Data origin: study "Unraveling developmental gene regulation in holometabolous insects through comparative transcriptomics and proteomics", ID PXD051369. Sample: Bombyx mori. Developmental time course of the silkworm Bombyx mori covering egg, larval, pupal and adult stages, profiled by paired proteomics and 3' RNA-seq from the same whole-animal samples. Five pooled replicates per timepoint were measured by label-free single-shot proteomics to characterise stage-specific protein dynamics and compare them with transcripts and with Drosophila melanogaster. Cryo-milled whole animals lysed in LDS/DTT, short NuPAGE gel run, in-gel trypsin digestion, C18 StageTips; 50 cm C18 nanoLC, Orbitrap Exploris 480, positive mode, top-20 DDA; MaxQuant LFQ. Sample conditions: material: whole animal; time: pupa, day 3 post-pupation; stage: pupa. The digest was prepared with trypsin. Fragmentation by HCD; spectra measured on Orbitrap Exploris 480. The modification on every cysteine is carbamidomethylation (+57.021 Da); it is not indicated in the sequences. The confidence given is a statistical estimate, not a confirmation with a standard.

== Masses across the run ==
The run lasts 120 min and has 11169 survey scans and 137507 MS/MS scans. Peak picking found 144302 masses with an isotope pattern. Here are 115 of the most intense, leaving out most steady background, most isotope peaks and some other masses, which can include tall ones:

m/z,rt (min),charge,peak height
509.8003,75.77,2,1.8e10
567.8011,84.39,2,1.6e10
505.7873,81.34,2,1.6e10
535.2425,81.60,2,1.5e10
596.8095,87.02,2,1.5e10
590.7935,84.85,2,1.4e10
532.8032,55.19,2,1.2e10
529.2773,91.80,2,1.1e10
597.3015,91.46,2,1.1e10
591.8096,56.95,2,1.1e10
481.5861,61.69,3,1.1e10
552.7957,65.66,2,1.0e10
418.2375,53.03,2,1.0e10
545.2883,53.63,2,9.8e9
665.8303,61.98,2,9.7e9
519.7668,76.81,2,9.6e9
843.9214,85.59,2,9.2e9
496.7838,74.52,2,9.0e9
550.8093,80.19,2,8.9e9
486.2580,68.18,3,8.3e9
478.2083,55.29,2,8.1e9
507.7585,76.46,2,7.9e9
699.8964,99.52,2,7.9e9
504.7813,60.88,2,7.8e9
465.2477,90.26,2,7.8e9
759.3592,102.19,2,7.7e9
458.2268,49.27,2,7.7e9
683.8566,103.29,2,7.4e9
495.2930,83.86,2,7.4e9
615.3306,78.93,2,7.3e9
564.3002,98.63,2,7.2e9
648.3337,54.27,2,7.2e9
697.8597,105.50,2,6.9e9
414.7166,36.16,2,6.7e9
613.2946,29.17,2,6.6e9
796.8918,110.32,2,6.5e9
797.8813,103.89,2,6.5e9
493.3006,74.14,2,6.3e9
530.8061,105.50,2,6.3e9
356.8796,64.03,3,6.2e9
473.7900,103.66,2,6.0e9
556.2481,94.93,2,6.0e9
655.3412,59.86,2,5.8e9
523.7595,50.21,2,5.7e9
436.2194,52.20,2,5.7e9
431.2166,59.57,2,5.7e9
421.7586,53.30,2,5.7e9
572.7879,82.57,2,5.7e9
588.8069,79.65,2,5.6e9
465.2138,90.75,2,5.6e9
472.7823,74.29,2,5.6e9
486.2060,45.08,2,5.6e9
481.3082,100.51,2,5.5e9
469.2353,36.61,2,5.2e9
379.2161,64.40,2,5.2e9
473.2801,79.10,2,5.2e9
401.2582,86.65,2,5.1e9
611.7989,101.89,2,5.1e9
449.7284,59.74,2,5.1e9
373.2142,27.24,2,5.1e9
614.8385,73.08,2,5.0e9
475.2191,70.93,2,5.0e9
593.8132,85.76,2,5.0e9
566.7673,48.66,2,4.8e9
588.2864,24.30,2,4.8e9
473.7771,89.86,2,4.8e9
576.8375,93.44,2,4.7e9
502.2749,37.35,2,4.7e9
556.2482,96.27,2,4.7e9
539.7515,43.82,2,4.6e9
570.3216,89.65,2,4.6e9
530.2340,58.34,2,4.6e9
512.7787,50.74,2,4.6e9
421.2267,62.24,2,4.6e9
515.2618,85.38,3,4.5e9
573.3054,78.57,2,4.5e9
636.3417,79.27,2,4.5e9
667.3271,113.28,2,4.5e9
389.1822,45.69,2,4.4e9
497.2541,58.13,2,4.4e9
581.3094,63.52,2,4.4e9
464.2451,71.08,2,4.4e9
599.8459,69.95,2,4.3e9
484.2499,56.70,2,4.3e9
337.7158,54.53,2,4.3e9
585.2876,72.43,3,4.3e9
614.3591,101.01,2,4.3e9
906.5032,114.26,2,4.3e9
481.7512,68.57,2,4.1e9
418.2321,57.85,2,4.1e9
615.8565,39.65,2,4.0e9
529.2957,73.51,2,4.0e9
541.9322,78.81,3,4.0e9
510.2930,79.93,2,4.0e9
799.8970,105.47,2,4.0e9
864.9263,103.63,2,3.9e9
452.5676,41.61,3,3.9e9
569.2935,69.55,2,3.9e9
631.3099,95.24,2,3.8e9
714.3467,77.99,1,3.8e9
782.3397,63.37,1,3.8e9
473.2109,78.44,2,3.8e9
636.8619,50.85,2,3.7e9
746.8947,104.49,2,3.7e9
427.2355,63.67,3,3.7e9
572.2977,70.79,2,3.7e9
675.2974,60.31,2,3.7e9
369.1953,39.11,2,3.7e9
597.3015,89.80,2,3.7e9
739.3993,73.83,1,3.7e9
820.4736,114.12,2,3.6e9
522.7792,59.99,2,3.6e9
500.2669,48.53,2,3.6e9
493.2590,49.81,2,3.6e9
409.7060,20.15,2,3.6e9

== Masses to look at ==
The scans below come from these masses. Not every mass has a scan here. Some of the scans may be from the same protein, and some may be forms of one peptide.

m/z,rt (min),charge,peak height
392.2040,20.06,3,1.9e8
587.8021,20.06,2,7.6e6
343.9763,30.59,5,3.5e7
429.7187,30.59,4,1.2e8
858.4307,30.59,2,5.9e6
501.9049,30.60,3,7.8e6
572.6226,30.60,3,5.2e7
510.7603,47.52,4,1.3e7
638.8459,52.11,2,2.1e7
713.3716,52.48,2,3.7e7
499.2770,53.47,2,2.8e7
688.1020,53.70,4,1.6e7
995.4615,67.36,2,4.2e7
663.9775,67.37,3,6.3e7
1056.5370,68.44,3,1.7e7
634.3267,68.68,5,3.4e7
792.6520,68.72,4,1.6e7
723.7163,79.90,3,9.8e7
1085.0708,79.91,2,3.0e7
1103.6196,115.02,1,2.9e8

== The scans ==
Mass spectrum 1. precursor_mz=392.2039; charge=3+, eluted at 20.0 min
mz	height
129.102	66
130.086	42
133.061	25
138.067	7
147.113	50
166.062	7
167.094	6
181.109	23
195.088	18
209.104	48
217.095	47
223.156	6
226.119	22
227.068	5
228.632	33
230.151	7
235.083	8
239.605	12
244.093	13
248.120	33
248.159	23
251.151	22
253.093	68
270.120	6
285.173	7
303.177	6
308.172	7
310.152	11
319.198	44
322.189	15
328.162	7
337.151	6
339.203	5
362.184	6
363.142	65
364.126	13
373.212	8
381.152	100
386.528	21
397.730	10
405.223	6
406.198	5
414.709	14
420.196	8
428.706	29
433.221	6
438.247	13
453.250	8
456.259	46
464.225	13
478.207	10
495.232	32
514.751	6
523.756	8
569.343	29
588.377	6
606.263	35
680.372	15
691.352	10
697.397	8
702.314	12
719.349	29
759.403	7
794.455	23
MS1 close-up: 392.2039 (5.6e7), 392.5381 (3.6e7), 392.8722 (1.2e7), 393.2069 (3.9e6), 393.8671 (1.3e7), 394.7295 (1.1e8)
Marked peaks:
147.113,y1+
248.159,y2+
319.198,y3+
456.259,y4+
228.632,y4++
569.343,y5+
285.173,y5++
697.397,y6+
794.455,y7+
397.730,y7++
253.093,b2+
381.152,b3+
478.207,b4+
239.605,b4++
606.263,b5+
719.349,b6+
428.706,b7++
464.225,b8++
514.751,b9++
129.102,y1-H2O+
130.086,y1-NH3+
230.151,y2-H2O+
438.247,y4-H2O+
680.372,y6-NH3+
453.250,y8-NH3++
235.083,b2-H2O+
363.142,b3-H2O+
364.126,b3-NH3+
702.314,b6-NH3+
420.196,b7-NH3++
691.352,a6+
386.528,parent-NH3+++
181.109,int. HA-CO
209.104,int. HA
223.156,int. LH-CO
226.119,int. QP
244.093,int. DQ
251.151,int. LH
310.152,int. HAT
322.189,int. LHA
339.203,int. PQL
Match: HDQPQLHATK
Match probability: 98%
Competing matches: -

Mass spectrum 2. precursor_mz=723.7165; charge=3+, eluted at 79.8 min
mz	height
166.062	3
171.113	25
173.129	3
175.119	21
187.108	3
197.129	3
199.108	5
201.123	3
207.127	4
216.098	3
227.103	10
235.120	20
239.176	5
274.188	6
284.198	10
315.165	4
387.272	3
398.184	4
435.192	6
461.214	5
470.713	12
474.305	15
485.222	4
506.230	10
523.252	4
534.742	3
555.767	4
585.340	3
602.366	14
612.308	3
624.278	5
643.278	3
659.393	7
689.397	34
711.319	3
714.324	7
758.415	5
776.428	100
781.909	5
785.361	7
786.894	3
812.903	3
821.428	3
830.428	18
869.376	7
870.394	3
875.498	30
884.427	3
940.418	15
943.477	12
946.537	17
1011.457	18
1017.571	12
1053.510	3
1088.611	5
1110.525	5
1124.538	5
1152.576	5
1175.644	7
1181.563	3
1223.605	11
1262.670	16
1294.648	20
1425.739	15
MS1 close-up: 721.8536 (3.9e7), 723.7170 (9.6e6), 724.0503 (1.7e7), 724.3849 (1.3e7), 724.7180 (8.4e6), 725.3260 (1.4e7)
Marked peaks:
175.119,y1+
274.188,y2+
387.272,y3+
474.305,y4+
602.366,y5+
689.397,y6+
776.428,y7+
875.498,y8+
946.537,y9+
1017.571,y10+
1088.611,y11+
1175.644,y12+
1262.670,y13+
1425.739,y14+
781.909,y15++
830.428,y16++
943.477,y18++
171.113,b2+
284.198,b3+
1152.576,b11+
1223.605,b12+
612.308,b12++
1294.648,b13+
585.340,y5-NH3+
758.415,y7-H2O+
821.428,y16-H2O++
173.129,int. SI-CO
187.108,int. VS
199.108,int. PE-CO
201.123,int. SI
207.127,int. PH-CO
216.098,int. SQ
227.103,int. PE
235.120,int. PH
398.184,int. PHY
461.214,int. PEPH
624.278,int. PEPHY
Match: GLLPEPHYSSAAAVSSQSIVR
Match probability: 99%
Competing matches: -

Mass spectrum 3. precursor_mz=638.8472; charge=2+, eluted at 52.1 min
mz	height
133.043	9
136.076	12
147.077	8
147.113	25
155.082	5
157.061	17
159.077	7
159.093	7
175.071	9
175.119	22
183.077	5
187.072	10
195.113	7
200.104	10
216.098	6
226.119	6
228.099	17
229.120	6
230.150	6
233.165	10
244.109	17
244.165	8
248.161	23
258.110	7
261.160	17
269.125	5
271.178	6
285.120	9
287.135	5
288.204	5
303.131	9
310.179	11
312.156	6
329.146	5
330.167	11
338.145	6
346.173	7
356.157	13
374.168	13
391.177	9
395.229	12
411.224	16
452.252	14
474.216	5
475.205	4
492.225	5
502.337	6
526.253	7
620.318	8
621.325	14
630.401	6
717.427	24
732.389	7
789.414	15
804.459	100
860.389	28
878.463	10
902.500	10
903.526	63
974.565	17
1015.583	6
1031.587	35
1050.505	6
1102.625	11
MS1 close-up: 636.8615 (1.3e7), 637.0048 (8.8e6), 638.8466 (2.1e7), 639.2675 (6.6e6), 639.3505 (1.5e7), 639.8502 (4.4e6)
Marked peaks:
175.119,y1+
288.204,y2+
502.337,y4+
630.401,y5+
717.427,y6+
804.459,y7+
903.526,y8+
974.565,y9+
1031.587,y10+
1102.625,y11+
175.071,b2+
303.131,b4+
374.168,b5+
271.178,y2-NH3+
157.061,b2-H2O+
228.099,b3-H2O+
285.120,b4-H2O+
356.157,b5-H2O+
147.077,a2+
346.173,a5+
159.077,int. SA
200.104,int. AGA
216.098,int. SQ
287.135,int. SAGA
Match: SSAGAVSSQTILR
Match probability: 99%
Competing matches: -

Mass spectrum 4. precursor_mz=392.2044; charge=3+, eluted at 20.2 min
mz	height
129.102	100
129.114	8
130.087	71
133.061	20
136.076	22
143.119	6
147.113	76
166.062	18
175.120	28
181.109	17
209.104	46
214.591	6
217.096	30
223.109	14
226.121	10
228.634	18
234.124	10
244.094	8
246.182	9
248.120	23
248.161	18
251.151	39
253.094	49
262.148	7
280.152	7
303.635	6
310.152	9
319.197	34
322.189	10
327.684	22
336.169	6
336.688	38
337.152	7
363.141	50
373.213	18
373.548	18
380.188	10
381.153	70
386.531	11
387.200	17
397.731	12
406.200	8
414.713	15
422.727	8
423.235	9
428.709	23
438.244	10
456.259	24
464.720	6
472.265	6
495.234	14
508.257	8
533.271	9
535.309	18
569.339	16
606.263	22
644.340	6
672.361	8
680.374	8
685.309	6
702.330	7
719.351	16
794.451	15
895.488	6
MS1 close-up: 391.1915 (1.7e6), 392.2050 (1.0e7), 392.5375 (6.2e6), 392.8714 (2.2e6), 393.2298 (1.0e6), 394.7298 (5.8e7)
The same precursor as scan 1 and at about the same time. Shared peaks include scan 1's y1+, y2+, y3+, y4+, y4++, y5+, y7+ and y7++.
Marked peaks:
147.113,y1+
248.161,y2+
319.197,y3+
456.259,y4+
228.634,y4++
569.339,y5+
794.451,y7+
397.731,y7++
253.094,b2+
381.153,b3+
606.263,b5+
303.635,b5++
719.351,b6+
428.709,b7++
129.102,y1-H2O+
130.087,y1-NH3+
438.244,y4-H2O+
680.374,y6-NH3+
363.141,b3-H2O+
702.330,b6-NH3+
386.531,parent-NH3+++
181.109,int. HA-CO
209.104,int. HA
226.121,int. QP
244.094,int. DQ
251.151,int. LH
310.152,int. HAT
322.189,int. LHA
423.235,int. LHAT
Match: HDQPQLHATK
Match probability: 95%
Competing matches: HDQPQLHTAK 5%
The fragments do not clearly separate these candidates.

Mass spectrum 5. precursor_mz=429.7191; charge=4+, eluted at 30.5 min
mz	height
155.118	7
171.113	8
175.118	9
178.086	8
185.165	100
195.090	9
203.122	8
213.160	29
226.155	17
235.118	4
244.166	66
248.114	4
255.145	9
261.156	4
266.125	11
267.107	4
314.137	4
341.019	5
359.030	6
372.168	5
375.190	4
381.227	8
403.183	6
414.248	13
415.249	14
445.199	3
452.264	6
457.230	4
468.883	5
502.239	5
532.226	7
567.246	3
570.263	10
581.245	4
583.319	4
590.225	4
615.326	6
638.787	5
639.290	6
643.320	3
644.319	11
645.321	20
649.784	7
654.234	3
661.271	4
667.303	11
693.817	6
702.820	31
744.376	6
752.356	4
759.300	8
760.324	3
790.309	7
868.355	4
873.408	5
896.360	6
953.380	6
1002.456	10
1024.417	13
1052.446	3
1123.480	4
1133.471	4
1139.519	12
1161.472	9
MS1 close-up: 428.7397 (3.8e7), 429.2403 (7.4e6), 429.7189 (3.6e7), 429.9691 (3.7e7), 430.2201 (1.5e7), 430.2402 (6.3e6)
Marked peaks:
244.166,y2+
381.227,y3+
452.264,y4+
615.326,y5+
744.376,y6+
873.408,y7+
1002.456,y8+
1139.519,y9+
570.263,y9++
638.787,y10++
667.303,y11++
445.199,y11+++
702.820,y12++
468.883,y12+++
752.356,y13++
213.160,b2+
226.155,y2-H2O+
693.817,y12-H2O++
185.165,a2+
171.113,int. VA
195.090,int. GH
235.118,int. HP
266.125,int. AGH
267.107,int. HE
372.168,int. YAH
403.183,int. AGHH
639.290,y10++ M+1
Match: VLVAGHHEEEYAHPK
Match probability: 99%
Competing matches: -

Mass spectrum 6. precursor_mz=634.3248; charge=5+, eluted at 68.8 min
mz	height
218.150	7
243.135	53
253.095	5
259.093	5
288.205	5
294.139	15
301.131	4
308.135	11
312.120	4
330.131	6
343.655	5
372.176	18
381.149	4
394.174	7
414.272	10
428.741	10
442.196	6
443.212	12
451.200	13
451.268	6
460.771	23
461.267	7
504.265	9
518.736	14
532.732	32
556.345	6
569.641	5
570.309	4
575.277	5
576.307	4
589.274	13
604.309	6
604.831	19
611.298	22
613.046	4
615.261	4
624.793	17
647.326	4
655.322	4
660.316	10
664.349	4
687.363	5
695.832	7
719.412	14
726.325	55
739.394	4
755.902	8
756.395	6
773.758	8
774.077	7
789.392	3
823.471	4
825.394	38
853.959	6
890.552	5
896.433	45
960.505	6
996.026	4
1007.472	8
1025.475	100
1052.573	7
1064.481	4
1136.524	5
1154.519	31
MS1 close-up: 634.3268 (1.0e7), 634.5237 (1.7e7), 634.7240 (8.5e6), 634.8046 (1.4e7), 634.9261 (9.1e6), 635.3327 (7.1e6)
Marked peaks:
218.150,y2+
414.272,y4+
556.345,y6+
719.412,y7+
428.741,y8++
1052.573,y10+
570.309,y11++
687.363,y13++
755.902,y14++
504.265,y14+++
853.959,y16++
569.641,y16+++
960.505,y19++
996.026,y20++
664.349,y20+++
756.395,y22+++
253.095,b2+
381.149,b3+
615.261,b5+
308.135,b5++
343.655,b6++
394.174,b7++
451.200,b8++
301.131,b8+++
532.732,b9++
589.274,b10++
624.793,b11++
660.316,b12++
695.832,b13++
442.196,b8-H2O++
655.322,int. PVHYAS
Match: HDQPHATNYIAAAAPVHYASPVHYAAPVAK
Match probability: 99%
Competing matches: -

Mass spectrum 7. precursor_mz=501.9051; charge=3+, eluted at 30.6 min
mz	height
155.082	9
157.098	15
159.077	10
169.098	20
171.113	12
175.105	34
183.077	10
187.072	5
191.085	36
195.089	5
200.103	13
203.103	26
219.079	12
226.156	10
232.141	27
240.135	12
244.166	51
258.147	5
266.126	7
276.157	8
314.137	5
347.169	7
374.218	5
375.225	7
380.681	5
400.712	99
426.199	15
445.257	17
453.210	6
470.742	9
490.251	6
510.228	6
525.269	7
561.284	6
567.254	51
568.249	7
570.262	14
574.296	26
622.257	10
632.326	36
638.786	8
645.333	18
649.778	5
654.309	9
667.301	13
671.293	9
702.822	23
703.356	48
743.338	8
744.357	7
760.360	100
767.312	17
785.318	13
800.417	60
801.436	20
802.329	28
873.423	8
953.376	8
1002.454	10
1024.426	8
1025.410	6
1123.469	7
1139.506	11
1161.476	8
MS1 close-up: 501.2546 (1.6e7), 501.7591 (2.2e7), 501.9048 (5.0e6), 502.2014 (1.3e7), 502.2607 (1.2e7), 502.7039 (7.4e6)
Compared with scan 5, this peptide measures about 212.15 Da lighter. The two peak together, so the shorter may have broken off the longer in the ion source. Recurring here: scan 5's y2+, y7+, y8+, y9+, y9++, y10++, y11++ and y12++.
Marked peaks:
244.166,y2+
744.357,y6+
873.423,y7+
1002.454,y8+
1139.506,y9+
570.262,y9++
638.786,y10++
426.199,y10+++
667.301,y11++
702.822,y12++
171.113,b2+
1123.469,b10+
226.156,y2-H2O+
Match: VAGHHEEEYAHPK
Match probability: 90%
Competing matches: -

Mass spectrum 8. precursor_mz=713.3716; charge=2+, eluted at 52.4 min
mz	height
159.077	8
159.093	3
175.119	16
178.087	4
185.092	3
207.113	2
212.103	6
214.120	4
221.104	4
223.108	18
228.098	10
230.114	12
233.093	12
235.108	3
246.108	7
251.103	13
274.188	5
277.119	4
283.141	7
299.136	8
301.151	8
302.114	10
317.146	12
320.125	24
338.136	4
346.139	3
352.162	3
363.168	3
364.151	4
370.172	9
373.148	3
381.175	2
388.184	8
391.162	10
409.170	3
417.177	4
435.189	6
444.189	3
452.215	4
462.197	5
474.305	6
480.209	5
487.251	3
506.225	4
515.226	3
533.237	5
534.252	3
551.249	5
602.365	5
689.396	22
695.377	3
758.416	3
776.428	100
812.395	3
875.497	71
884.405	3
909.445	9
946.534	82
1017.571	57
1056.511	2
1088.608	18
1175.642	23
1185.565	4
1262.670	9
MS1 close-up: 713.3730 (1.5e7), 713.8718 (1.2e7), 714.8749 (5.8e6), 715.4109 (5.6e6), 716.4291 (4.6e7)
Relative to scan 2, the neutral mass is about 743.40 Da lighter. The peaks in common include scan 2's y6+, y7+, y8+, y9+, y10+, y11+, y12+ and y13+. Moved by the same mass: that scan's b11+ to 409.170 (b4+ here), b12+ to 480.209 (b5+ here), b13+ to 551.249 (b6+ here).
Marked peaks:
175.119,y1+
274.188,y2+
474.305,y4+
602.365,y5+
689.396,y6+
776.428,y7+
875.497,y8+
946.534,y9+
1017.571,y10+
1088.608,y11+
1175.642,y12+
1262.670,y13+
251.103,b2+
338.136,b3+
409.170,b4+
480.209,b5+
551.249,b6+
758.416,y7-H2O+
233.093,b2-H2O+
320.125,b3-H2O+
391.162,b4-H2O+
462.197,b5-H2O+
533.237,b6-H2O+
223.108,a2+
381.175,a4+
452.215,a5+
159.077,int. SA
212.103,int. SAA-H2O
214.120,int. AAA
228.098,int. SSA-H2O
230.114,int. SAA
246.108,int. SSA
301.151,int. SAAA
317.146,int. SSAA
Match: YSSAAAVSSQSIVR
Match probability: 99%
Competing matches: -

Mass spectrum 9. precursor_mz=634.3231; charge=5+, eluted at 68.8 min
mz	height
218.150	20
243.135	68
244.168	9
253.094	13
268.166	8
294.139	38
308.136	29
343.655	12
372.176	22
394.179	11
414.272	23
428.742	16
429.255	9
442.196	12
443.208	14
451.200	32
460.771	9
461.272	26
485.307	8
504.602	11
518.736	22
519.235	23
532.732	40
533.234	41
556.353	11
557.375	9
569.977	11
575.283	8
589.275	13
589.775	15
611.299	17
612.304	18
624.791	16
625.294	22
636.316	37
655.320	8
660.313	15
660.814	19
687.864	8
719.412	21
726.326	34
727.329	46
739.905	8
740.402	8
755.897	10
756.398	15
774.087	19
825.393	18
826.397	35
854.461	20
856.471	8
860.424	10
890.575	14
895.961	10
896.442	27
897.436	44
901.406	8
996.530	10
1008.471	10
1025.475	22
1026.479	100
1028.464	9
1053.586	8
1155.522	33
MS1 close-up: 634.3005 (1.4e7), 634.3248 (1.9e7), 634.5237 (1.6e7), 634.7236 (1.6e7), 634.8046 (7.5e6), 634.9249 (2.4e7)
The same precursor as scan 6 and at about the same time. Shared peaks include scan 6's b11++, b12++, y2+, y4+, y6+, y7+, y8++ and y14++.
Marked peaks:
218.150,y2+
414.272,y4+
485.307,y5+
556.353,y6+
719.412,y7+
856.471,y8+
428.742,y8++
755.897,y14++
253.094,b2+
308.136,b5++
343.655,b6++
394.179,b7++
451.200,b8++
532.732,b9++
589.275,b10++
624.791,b11++
660.313,b12++
442.196,b8-H2O++
268.166,int. APV
443.208,int. HYAA
655.320,int. PVHYAS
533.234,b9++ M+1
589.775,b10++ M+1
625.294,b11++ M+1
660.814,b12++ M+1
756.398,y14++ M+1
Match: HDQPHATNYIAAAAPVHYASPVHYAAPVAK
Match probability: 99%
Competing matches: -

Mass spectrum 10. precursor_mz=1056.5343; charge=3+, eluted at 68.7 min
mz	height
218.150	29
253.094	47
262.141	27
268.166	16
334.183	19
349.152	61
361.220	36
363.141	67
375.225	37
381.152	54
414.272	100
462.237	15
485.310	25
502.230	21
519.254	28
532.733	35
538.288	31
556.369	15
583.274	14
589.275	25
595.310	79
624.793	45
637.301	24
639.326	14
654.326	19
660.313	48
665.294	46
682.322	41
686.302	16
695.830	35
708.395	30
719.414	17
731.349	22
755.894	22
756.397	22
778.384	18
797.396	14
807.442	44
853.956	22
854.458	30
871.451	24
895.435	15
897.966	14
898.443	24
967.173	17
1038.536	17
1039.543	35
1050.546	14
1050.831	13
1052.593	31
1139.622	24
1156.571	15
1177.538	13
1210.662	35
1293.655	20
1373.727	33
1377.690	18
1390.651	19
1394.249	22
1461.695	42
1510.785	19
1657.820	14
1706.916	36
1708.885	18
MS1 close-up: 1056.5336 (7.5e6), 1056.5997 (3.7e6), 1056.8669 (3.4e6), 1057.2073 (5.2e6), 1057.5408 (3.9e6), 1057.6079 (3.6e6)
Same neutral mass as scan 9, in a different charge state and at about the same time. Shared peaks include that scan's b10++, b11++, b12++, y2+, y4+, y5+, y7+ and y14++.
Marked peaks:
218.150,y2+
414.272,y4+
485.310,y5+
719.414,y7+
1052.593,y10+
1139.622,y11+
1210.662,y12+
1373.727,y13+
1510.785,y14+
755.894,y14++
1706.916,y16+
853.956,y16++
253.094,b2+
381.152,b3+
686.302,b6+
532.733,b9++
1177.538,b10+
589.275,b10++
624.793,b11++
660.313,b12++
1390.651,b13+
695.830,b13++
1461.695,b14+
731.349,b14++
1657.820,b16+
1156.571,b22++
363.141,b3-H2O+
268.166,int. APV
462.237,int. NYIA
639.326,int. PVHYAA
756.397,y14++ M+1
854.458,y16++ M+1
Match: HDQPHATNYIAAAAPVHYASPVHYAAPVAK
Match probability: 99%
Competing matches: -

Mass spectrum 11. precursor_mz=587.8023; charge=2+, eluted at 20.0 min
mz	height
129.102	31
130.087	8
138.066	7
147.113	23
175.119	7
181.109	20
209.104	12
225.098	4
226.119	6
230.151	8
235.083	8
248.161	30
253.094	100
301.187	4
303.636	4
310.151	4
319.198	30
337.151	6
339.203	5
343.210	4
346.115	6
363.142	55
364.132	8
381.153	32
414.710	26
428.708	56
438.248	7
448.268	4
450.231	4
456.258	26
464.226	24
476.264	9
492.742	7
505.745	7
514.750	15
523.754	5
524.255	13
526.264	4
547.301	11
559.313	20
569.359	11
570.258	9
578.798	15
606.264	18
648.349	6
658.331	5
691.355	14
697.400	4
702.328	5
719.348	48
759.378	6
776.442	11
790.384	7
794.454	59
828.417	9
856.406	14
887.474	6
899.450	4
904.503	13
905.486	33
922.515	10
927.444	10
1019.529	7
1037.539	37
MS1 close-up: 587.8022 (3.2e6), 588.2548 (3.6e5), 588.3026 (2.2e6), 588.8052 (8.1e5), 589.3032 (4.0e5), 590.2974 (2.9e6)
The same neutral mass as scan 1, in a different charge state and at about the same time. The peaks in common include that scan's b8++, b9++, y1+, y2+, y3+, y4+, y6+ and y7+.
Marked peaks:
147.113,y1+
248.161,y2+
319.198,y3+
456.258,y4+
697.400,y6+
794.454,y7+
922.515,y8+
1037.539,y9+
253.094,b2+
381.153,b3+
606.264,b5+
303.636,b5++
719.348,b6+
856.406,b7+
428.708,b7++
927.444,b8+
464.226,b8++
514.750,b9++
129.102,y1-H2O+
130.087,y1-NH3+
230.151,y2-H2O+
301.187,y3-H2O+
438.248,y4-H2O+
776.442,y7-H2O+
904.503,y8-H2O+
905.486,y8-NH3+
1019.529,y9-H2O+
235.083,b2-H2O+
363.142,b3-H2O+
702.328,b6-NH3+
505.745,b9-H2O++
225.098,a2+
691.355,a6+
828.417,a7+
899.450,a8+
578.798,parent-H2O++
181.109,int. HA-CO
209.104,int. HA
226.119,int. QP
310.151,int. HAT
339.203,int. PQL
476.264,int. PQLH
547.301,int. PQLHA
648.349,int. PQLHAT
Match: HDQPQLHATK
Match probability: 99%
Competing matches: -

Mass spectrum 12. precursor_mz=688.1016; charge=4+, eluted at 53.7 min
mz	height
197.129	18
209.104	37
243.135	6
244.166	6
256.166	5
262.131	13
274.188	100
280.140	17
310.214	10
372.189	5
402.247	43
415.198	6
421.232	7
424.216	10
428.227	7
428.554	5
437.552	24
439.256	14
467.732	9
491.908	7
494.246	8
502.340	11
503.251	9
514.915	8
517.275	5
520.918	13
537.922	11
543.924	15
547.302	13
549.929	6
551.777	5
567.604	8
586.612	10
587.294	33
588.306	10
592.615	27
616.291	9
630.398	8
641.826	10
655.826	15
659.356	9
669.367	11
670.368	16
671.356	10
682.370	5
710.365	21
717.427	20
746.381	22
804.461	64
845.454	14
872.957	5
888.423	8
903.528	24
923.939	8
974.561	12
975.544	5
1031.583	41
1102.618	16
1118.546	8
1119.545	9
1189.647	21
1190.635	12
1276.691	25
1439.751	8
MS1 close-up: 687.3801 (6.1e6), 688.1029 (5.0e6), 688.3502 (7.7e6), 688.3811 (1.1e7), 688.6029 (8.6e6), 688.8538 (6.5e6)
Against scan 3, this peptide measures about 1472.70 Da heavier. The peaks in common include that scan's y4+, y5+, y6+, y7+, y8+, y9+, y10+ and y11+.
Marked peaks:
502.340,y4+
630.398,y5+
717.427,y6+
804.461,y7+
903.528,y8+
974.561,y9+
1031.583,y10+
1102.618,y11+
1189.647,y12+
1276.691,y13+
1439.751,y14+
872.957,y17++
209.104,b2+
280.140,b3+
547.302,b6+
710.365,b7+
424.216,b8++
467.732,b9++
503.251,b10++
551.777,b11++
587.294,b12++
655.826,b13++
437.552,b13+++
491.908,b14+++
520.918,b15+++
549.929,b16+++
888.423,b18++
592.615,b18+++
923.939,b19++
616.291,b19+++
262.131,b3-H2O+
494.246,b10-H2O++
682.370,a7+
197.129,int. PV
Match: HAAPVAYHSAPAHYSSAGAVSSQTILR
Match probability: 99%
Competing matches: -

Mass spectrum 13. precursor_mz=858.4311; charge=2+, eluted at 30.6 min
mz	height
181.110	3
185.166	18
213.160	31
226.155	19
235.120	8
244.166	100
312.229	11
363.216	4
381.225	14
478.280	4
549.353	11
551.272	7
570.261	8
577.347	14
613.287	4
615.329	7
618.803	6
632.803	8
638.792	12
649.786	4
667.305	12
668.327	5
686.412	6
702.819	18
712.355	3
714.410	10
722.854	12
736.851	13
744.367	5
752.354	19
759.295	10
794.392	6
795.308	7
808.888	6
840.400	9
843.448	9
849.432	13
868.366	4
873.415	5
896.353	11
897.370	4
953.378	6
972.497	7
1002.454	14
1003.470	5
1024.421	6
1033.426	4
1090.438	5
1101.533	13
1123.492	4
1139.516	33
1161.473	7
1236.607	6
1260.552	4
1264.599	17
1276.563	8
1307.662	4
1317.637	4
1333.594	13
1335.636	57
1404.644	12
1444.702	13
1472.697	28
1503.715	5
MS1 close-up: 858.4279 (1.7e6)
The same neutral mass as scan 5, in a different charge state and at about the same time. Recurring here: scan 5's y7+, y8+, y9+, y9++, y10++, y11++, y12++ and y13++.
Marked peaks:
244.166,y2+
381.225,y3+
615.329,y5+
744.367,y6+
873.415,y7+
1002.454,y8+
1139.516,y9+
570.261,y9++
1276.563,y10+
638.792,y10++
1333.594,y11+
667.305,y11++
1404.644,y12+
702.819,y12++
1503.715,y13+
752.354,y13++
808.888,y14++
213.160,b2+
312.229,b3+
577.347,b6+
714.410,b7+
843.448,b8+
972.497,b9+
1101.533,b10+
551.272,b10++
1264.599,b11+
632.803,b11++
1335.636,b12+
668.327,b12++
1472.697,b13+
736.851,b13++
226.155,y2-H2O+
363.216,y3-H2O+
1317.637,b12-H2O+
185.166,a2+
549.353,a6+
686.412,a7+
1236.607,a11+
1444.702,a13+
849.432,parent-H2O++
235.120,int. HP
Match: VLVAGHHEEEYAHPK
Match probability: 99%
Competing matches: -

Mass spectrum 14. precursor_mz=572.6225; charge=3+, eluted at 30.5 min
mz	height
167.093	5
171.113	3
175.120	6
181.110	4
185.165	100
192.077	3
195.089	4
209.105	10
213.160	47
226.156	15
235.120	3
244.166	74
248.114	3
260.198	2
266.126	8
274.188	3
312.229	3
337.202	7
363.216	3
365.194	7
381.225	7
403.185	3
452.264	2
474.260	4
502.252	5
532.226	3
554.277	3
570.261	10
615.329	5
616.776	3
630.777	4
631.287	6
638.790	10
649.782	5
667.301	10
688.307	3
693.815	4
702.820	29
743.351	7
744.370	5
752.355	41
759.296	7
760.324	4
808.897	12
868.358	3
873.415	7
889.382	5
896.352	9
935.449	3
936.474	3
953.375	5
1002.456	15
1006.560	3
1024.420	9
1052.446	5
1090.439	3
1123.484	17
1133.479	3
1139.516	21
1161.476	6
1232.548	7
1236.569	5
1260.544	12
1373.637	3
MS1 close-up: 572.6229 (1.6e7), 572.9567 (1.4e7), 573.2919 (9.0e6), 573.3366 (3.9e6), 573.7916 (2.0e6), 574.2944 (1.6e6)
Same neutral mass as scan 5, in a different charge state and at about the same time. The peaks in common include scan 5's y7+, y8+, y9+, y9++, y10++, y11++, y12++ and y13++.
Marked peaks:
244.166,y2+
381.225,y3+
452.264,y4+
615.329,y5+
744.370,y6+
873.415,y7+
1002.456,y8+
1139.516,y9+
570.261,y9++
638.790,y10++
667.301,y11++
702.820,y12++
752.355,y13++
808.897,y14++
213.160,b2+
312.229,b3+
226.156,y2-H2O+
363.216,y3-H2O+
693.815,y12-H2O++
743.351,y13-H2O++
185.165,a2+
167.093,int. GH-CO
171.113,int. VA
181.110,int. AH-CO
195.089,int. GH
209.105,int. AH
235.120,int. HP
266.126,int. AGH
365.194,int. VAGH
403.185,int. AGHH
Match: VLVAGHHEEEYAHPK
Match probability: 99%
Competing matches: -

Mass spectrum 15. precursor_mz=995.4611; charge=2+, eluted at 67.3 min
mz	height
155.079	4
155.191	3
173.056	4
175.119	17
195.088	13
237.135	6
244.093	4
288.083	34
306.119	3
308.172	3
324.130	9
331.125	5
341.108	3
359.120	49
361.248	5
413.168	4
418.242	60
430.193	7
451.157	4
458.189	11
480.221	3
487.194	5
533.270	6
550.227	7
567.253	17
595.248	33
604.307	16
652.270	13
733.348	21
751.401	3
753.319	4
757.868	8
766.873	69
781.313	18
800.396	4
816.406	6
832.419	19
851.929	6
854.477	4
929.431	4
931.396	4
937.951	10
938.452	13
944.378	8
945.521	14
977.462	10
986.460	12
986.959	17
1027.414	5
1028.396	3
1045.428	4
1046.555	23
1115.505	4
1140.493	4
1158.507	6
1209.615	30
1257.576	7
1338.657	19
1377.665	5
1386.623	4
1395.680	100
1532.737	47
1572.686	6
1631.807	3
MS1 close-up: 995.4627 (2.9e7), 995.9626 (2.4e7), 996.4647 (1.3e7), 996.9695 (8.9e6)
Marked peaks:
175.119,y1+
418.242,y4+
533.270,y5+
604.307,y6+
733.348,y7+
832.419,y8+
1046.555,y10+
1209.615,y11+
1338.657,y12+
1395.680,y13+
1532.737,y14+
766.873,y14++
1631.807,y15+
816.406,y15++
851.929,y16++
937.951,y18++
173.056,b2+
288.083,b3+
359.120,b4+
458.189,b5+
595.248,b6+
652.270,b7+
781.313,b8+
944.378,b9+
1045.428,b10+
1158.507,b11+
1257.576,b12+
1386.623,b13+
1572.686,b15+
1377.665,y13-H2O+
757.868,y14-H2O++
929.431,y18-NH3++
341.108,b4-H2O+
1027.414,b10-H2O+
1140.493,b11-H2O+
331.125,a4+
430.193,a5+
567.253,a6+
753.319,a8+
986.460,parent-H2O++
986.959,parent-NH3++
195.088,int. HG
237.135,int. VH
244.093,int. GDA
306.119,int. HGE-H2O
308.172,int. AVH
324.130,int. HGE
487.194,int. HGEY
938.452,y18++ M+1
Match: DGDAVHGEYTLVEADGSVR
Match probability: 99%
Competing matches: -

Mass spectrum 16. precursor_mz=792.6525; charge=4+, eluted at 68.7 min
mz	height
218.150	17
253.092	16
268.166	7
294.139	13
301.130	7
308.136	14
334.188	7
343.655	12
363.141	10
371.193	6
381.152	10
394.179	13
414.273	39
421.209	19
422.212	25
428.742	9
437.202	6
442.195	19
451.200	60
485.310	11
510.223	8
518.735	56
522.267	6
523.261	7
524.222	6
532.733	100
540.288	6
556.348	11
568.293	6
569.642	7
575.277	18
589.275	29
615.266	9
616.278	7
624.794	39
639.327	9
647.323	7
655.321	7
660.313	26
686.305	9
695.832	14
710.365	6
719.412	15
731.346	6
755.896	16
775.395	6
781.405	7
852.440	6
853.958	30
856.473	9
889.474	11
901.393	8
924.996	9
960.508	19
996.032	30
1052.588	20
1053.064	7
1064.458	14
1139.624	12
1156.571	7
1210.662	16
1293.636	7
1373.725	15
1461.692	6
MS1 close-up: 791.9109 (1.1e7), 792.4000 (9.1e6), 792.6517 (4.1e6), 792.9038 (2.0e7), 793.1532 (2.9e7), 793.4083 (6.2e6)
Same neutral mass as scan 10, at another charge and at about the same time. Shared peaks include scan 10's y5+, y7+, y10+, y11+, y12+, y13+, y14++ and y16++.
Marked peaks:
218.150,y2+
414.273,y4+
485.310,y5+
556.348,y6+
719.412,y7+
856.473,y8+
428.742,y8++
1052.588,y10+
1139.624,y11+
1210.662,y12+
1373.725,y13+
755.896,y14++
853.958,y16++
569.642,y16+++
889.474,y17++
924.996,y18++
960.508,y19++
996.032,y20++
253.092,b2+
381.152,b3+
615.266,b5+
308.136,b5++
686.305,b6+
343.655,b6++
394.179,b7++
901.393,b8+
451.200,b8++
1064.458,b9+
532.733,b9++
589.275,b10++
624.794,b11++
660.313,b12++
695.832,b13++
1461.692,b14+
731.346,b14++
1156.571,b22++
363.141,b3-H2O+
442.195,b8-H2O++
524.222,b9-NH3++
616.278,b11-NH3++
268.166,int. APV
301.130,int. HY
334.188,int. PVH
568.293,int. PVHYA
639.327,int. PVHYAA
655.321,int. PVHYAS
Match: HDQPHATNYIAAAAPVHYASPVHYAAPVAK
Match probability: 99%
Competing matches: -

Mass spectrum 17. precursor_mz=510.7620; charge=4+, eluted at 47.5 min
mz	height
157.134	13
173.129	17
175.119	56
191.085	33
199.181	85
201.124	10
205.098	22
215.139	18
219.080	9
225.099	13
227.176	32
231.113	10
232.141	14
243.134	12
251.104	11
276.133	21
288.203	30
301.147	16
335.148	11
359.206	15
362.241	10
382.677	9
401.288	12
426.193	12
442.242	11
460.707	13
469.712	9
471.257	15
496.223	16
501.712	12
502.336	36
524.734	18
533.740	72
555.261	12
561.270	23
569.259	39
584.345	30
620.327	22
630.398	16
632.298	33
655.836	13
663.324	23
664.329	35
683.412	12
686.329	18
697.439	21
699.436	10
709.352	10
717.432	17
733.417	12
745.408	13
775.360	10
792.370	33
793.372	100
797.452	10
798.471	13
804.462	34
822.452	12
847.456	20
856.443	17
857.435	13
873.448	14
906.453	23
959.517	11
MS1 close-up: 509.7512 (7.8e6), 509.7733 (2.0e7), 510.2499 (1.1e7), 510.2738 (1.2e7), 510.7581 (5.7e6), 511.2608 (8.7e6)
Against scan 12, this peptide measures about 709.36 Da lighter. Recurring here: that scan's y4+, y5+, y6+ and y7+. Moved by the same mass, divided by the ion's charge: scan 12's b13++ to 301.147 (b6++ here), b18++ to 533.740 (b11++ here), b19++ to 569.259 (b12++ here).
Marked peaks:
175.119,y1+
288.203,y2+
401.288,y3+
502.336,y4+
630.398,y5+
717.432,y6+
804.462,y7+
225.099,b2+
301.147,b6++
382.677,b7++
426.193,b8++
469.712,b9++
533.740,b11++
569.259,b12++
460.707,b9-H2O++
496.223,b10-H2O++
524.734,b11-H2O++
Match: HSAPAHYSSAGAVSSQTILR
Match probability: 99%
Competing matches: -

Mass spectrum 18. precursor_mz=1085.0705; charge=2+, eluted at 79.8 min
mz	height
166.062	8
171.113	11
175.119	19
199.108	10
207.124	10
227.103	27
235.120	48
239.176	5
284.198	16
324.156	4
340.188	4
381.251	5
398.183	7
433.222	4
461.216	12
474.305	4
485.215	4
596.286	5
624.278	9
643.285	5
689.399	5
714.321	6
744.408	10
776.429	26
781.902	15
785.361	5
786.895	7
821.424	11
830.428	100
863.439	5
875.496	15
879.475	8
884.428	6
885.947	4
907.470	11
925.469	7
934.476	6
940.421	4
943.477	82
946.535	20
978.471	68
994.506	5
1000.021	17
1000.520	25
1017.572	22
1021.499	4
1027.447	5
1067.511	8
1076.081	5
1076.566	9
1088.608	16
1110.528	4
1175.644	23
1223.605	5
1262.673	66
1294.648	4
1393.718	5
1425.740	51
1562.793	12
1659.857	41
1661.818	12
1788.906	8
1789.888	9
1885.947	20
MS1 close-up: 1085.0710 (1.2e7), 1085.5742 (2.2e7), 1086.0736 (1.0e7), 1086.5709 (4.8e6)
The same neutral mass as scan 2, in a different charge state and at about the same time. Recurring here: that scan's y10+, y11+, y12+, y13+, y14+, y15++, y16++ and y18++.
Marked peaks:
175.119,y1+
474.305,y4+
689.399,y6+
776.429,y7+
875.496,y8+
946.535,y9+
1017.572,y10+
1088.608,y11+
1175.644,y12+
1262.673,y13+
1425.740,y14+
1562.793,y15+
781.902,y15++
1659.857,y16+
830.428,y16++
1788.906,y17+
1885.947,y18+
943.477,y18++
1000.021,y19++
171.113,b2+
284.198,b3+
381.251,b4+
744.408,b7+
907.470,b8+
994.506,b9+
1223.605,b12+
1294.648,b13+
1393.718,b14+
821.424,y16-H2O++
885.947,y17-H2O++
934.476,y18-H2O++
879.475,a8+
1076.566,parent-NH3++
199.108,int. PE-CO
207.124,int. PH-CO
227.103,int. PE
235.120,int. PH
324.156,int. PEP
340.188,int. LPE
398.183,int. PHY
461.216,int. PEPH
485.215,int. PHYS
624.278,int. PEPHY
643.285,int. PHYSSA
1000.520,y19++ M+1
Match: GLLPEPHYSSAAAVSSQSIVR
Match probability: 99%
Competing matches: -

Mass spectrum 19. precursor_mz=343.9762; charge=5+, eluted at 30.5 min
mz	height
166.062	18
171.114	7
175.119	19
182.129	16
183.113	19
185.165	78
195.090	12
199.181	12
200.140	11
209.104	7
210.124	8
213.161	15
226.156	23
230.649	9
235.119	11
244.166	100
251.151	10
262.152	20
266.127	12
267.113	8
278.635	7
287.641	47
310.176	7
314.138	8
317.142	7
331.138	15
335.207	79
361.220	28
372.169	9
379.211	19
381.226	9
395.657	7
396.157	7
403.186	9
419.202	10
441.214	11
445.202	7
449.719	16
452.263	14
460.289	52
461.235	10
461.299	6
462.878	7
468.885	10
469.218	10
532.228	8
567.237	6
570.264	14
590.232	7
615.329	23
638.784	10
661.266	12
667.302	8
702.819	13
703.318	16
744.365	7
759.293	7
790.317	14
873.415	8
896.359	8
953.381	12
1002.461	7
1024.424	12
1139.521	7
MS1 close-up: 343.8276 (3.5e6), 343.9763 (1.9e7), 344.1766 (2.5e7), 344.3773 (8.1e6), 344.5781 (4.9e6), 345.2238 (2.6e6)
Same neutral mass as scan 14, at another charge and at about the same time. Recurring here: that scan's y6+, y7+, y8+, y9+, y9++, y10++, y11++ and y12++.
Marked peaks:
244.166,y2+
381.226,y3+
452.263,y4+
615.329,y5+
744.365,y6+
873.415,y7+
1002.461,y8+
1139.521,y9+
570.264,y9++
638.784,y10++
667.302,y11++
445.202,y11+++
702.819,y12++
468.885,y12+++
213.161,b2+
226.156,y2-H2O+
185.165,a2+
266.127,int. AGH
372.169,int. YAH
403.186,int. AGHH
469.218,int. YAHP
703.318,y12++ M+1
Match: VLVAGHHEEEYAHPK
Match probability: 99%
Competing matches: -

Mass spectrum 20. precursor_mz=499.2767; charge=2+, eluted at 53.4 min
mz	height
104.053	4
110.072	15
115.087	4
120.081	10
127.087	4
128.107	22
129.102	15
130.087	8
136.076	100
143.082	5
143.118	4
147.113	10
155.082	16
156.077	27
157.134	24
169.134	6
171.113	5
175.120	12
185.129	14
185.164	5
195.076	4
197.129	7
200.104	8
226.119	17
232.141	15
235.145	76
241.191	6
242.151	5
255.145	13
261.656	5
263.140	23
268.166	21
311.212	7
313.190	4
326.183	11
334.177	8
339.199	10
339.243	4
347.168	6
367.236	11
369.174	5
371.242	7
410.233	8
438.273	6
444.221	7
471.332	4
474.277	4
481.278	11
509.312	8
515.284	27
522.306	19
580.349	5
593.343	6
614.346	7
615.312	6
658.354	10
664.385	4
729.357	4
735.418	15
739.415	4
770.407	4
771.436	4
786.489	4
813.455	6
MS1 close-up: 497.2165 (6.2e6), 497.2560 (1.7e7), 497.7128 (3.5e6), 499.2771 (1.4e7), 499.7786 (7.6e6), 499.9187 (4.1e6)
Marked peaks:
156.077,y1+
255.145,y2+
326.183,y3+
522.306,y5+
261.656,y5++
593.343,y6+
664.385,y7+
735.418,y8+
263.140,b2+
334.177,b3+
235.145,a2+
115.087,int. AA-CO
143.082,int. AA
143.118,int. VA-CO
169.134,int. PV-CO
171.113,int. VA
197.129,int. PV
242.151,int. VAA
268.166,int. APV
313.190,int. VAAA
367.236,int. PVAV
110.072,immonium H
136.076,immonium Y
Match: YVAAAPVAVH
Match probability: 99%
Competing matches: -

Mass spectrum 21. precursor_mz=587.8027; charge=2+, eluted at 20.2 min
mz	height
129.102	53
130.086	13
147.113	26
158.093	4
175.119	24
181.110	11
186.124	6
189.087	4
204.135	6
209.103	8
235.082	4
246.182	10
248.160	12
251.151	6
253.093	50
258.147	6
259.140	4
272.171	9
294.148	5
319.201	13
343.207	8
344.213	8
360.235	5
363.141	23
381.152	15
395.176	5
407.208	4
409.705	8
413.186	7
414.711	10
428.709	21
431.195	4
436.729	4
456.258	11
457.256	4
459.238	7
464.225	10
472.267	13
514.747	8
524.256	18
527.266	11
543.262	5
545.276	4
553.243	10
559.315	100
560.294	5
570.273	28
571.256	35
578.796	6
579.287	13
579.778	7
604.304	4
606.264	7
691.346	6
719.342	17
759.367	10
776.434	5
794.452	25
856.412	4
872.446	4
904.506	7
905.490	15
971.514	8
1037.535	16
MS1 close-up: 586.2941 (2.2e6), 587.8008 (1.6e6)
The same neutral mass as scan 4, in a different charge state and at about the same time. The peaks in common include scan 4's b5+, b6+, b7++, y1+, y2+, y3+, y4+ and y7+.
Marked peaks:
147.113,y1+
248.160,y2+
319.201,y3+
456.258,y4+
794.452,y7+
1037.535,y9+
253.093,b2+
381.152,b3+
606.264,b5+
719.342,b6+
856.412,b7+
428.709,b7++
464.225,b8++
514.747,b9++
129.102,y1-H2O+
130.086,y1-NH3+
776.434,y7-H2O+
904.506,y8-H2O+
905.490,y8-NH3+
235.082,b2-H2O+
363.141,b3-H2O+
578.796,parent-H2O++
579.287,parent-NH3++
Match: HDQPQLHATK
Match probability: 98%
Competing matches: -

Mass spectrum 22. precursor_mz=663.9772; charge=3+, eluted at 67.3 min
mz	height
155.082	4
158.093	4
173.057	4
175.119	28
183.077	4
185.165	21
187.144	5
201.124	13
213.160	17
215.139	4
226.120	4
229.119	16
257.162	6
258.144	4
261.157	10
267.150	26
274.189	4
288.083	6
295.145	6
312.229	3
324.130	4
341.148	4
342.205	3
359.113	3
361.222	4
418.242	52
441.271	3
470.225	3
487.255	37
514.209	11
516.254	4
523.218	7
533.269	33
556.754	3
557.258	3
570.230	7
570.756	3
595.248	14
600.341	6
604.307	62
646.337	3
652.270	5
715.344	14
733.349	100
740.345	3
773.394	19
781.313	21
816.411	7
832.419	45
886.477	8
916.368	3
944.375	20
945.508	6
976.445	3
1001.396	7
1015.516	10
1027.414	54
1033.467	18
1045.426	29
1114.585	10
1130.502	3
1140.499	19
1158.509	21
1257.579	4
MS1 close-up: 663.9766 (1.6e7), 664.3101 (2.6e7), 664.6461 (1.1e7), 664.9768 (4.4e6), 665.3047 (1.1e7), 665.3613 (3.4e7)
The same neutral mass as scan 15, at another charge and at about the same time. Shared peaks include scan 15's b12+, y1+, y4+, y5+, y6+, y7+, y8+ and y15++.
Marked peaks:
175.119,y1+
274.189,y2+
361.222,y3+
418.242,y4+
533.269,y5+
604.307,y6+
733.349,y7+
832.419,y8+
945.508,y9+
816.411,y15++
173.057,b2+
288.083,b3+
595.248,b6+
652.270,b7+
781.313,b8+
944.375,b9+
1045.426,b10+
523.218,b10++
1158.509,b11+
1257.579,b12+
158.093,y1-NH3+
257.162,y2-NH3+
715.344,y7-H2O+
1027.414,b10-H2O+
514.209,b10-H2O++
1140.499,b11-H2O+
570.756,b11-H2O++
185.165,int. LV-CO
187.144,int. TL-CO
201.124,int. VE-CO
213.160,int. LV
215.139,int. TL
229.119,int. VE
324.130,int. HGE
342.205,int. LVE
Match: DGDAVHGEYTLVEADGSVR
Match probability: 99%
Competing matches: -
Probably mixed in: FFGCTDIPENK/2 at m/z 664.30, with y2+ 261.157, b2+ 295.145, y4+ 487.255, y5+ 600.341, y8+ 976.445, y9+ 1033.467

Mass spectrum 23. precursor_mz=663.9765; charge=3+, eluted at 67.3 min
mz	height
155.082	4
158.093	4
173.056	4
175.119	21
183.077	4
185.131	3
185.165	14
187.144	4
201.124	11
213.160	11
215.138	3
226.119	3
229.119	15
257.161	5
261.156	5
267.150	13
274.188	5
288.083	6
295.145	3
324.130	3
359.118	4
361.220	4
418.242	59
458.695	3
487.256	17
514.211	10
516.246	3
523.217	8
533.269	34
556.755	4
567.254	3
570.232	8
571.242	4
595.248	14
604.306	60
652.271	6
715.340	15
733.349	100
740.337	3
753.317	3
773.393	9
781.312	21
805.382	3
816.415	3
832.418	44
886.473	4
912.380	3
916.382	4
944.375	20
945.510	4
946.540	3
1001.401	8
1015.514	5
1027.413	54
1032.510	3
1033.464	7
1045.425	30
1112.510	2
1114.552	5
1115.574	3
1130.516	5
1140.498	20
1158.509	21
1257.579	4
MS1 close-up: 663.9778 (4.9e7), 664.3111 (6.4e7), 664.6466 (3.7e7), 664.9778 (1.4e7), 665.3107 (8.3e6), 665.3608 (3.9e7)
The same neutral mass as scan 15, at another charge and at about the same time. Shared peaks include that scan's b11+, b12+, y1+, y4+, y5+, y6+, y7+ and y8+.
Marked peaks:
175.119,y1+
274.188,y2+
361.220,y3+
418.242,y4+
533.269,y5+
604.306,y6+
733.349,y7+
832.418,y8+
945.510,y9+
173.056,b2+
288.083,b3+
359.118,b4+
595.248,b6+
652.271,b7+
781.312,b8+
944.375,b9+
1045.425,b10+
523.217,b10++
1158.509,b11+
1257.579,b12+
158.093,y1-NH3+
257.161,y2-NH3+
516.246,y5-NH3+
715.340,y7-H2O+
1027.413,b10-H2O+
514.211,b10-H2O++
1140.498,b11-H2O+
567.254,a6+
753.317,a8+
916.382,a9+
1130.516,a11+
185.165,int. LV-CO
187.144,int. TL-CO
201.124,int. VE-CO
213.160,int. LV
215.138,int. TL
229.119,int. VE
324.130,int. HGE
Match: DGDAVHGEYTLVEADGSVR
Match probability: 99%
Competing matches: -

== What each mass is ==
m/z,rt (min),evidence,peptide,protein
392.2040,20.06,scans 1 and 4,HDQPQLHATK,a variant or close relative of bmwcp1b
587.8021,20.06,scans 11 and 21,HDQPQLHATK,a variant or close relative of bmwcp1b
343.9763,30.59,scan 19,VLVAGHHEEEYAHPK,a variant or close relative of bmwcp1b
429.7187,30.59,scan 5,VLVAGHHEEEYAHPK,a variant or close relative of bmwcp1b
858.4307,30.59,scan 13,VLVAGHHEEEYAHPK,a variant or close relative of bmwcp1b
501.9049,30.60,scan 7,VAGHHEEEYAHPK,a variant or close relative of bmwcp1b
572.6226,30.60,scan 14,VLVAGHHEEEYAHPK,a variant or close relative of bmwcp1b
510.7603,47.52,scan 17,HSAPAHYSSAGAVSSQTILR,bmwcp1b
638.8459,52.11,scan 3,SSAGAVSSQTILR,bmwcp1b
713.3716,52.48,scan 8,YSSAAAVSSQSIVR,bmwcp1b
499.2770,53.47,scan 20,YVAAAPVAVH,bmwcp1b
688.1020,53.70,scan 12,HAAPVAYHSAPAHYSSAGAVSSQTILR,bmwcp1b
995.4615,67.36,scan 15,DGDAVHGEYTLVEADGSVR,a variant or close relative of bmwcp1b
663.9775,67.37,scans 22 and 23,DGDAVHGEYTLVEADGSVR,a variant or close relative of bmwcp1b
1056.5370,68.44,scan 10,HDQPHATNYIAAAAPVHYASPVHYAAPVAK,bmwcp1b
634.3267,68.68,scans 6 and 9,HDQPHATNYIAAAAPVHYASPVHYAAPVAK,bmwcp1b
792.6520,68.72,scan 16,HDQPHATNYIAAAAPVHYASPVHYAAPVAK,bmwcp1b
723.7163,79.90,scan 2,GLLPEPHYSSAAAVSSQSIVR,bmwcp1b
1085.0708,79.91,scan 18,GLLPEPHYSSAAAVSSQSIVR,bmwcp1b
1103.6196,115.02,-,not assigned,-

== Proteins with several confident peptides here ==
- Scans 1, 2, 3, 4, 5, 6, 7, 8, 9, 10, 11, 12, 13, 14, 15, 16, 17, 18, 19, 20, 21, 22 and 23: 11 peptides of Cuticle protein (bmwcp1b, Q9BPR8) or of its close relatives.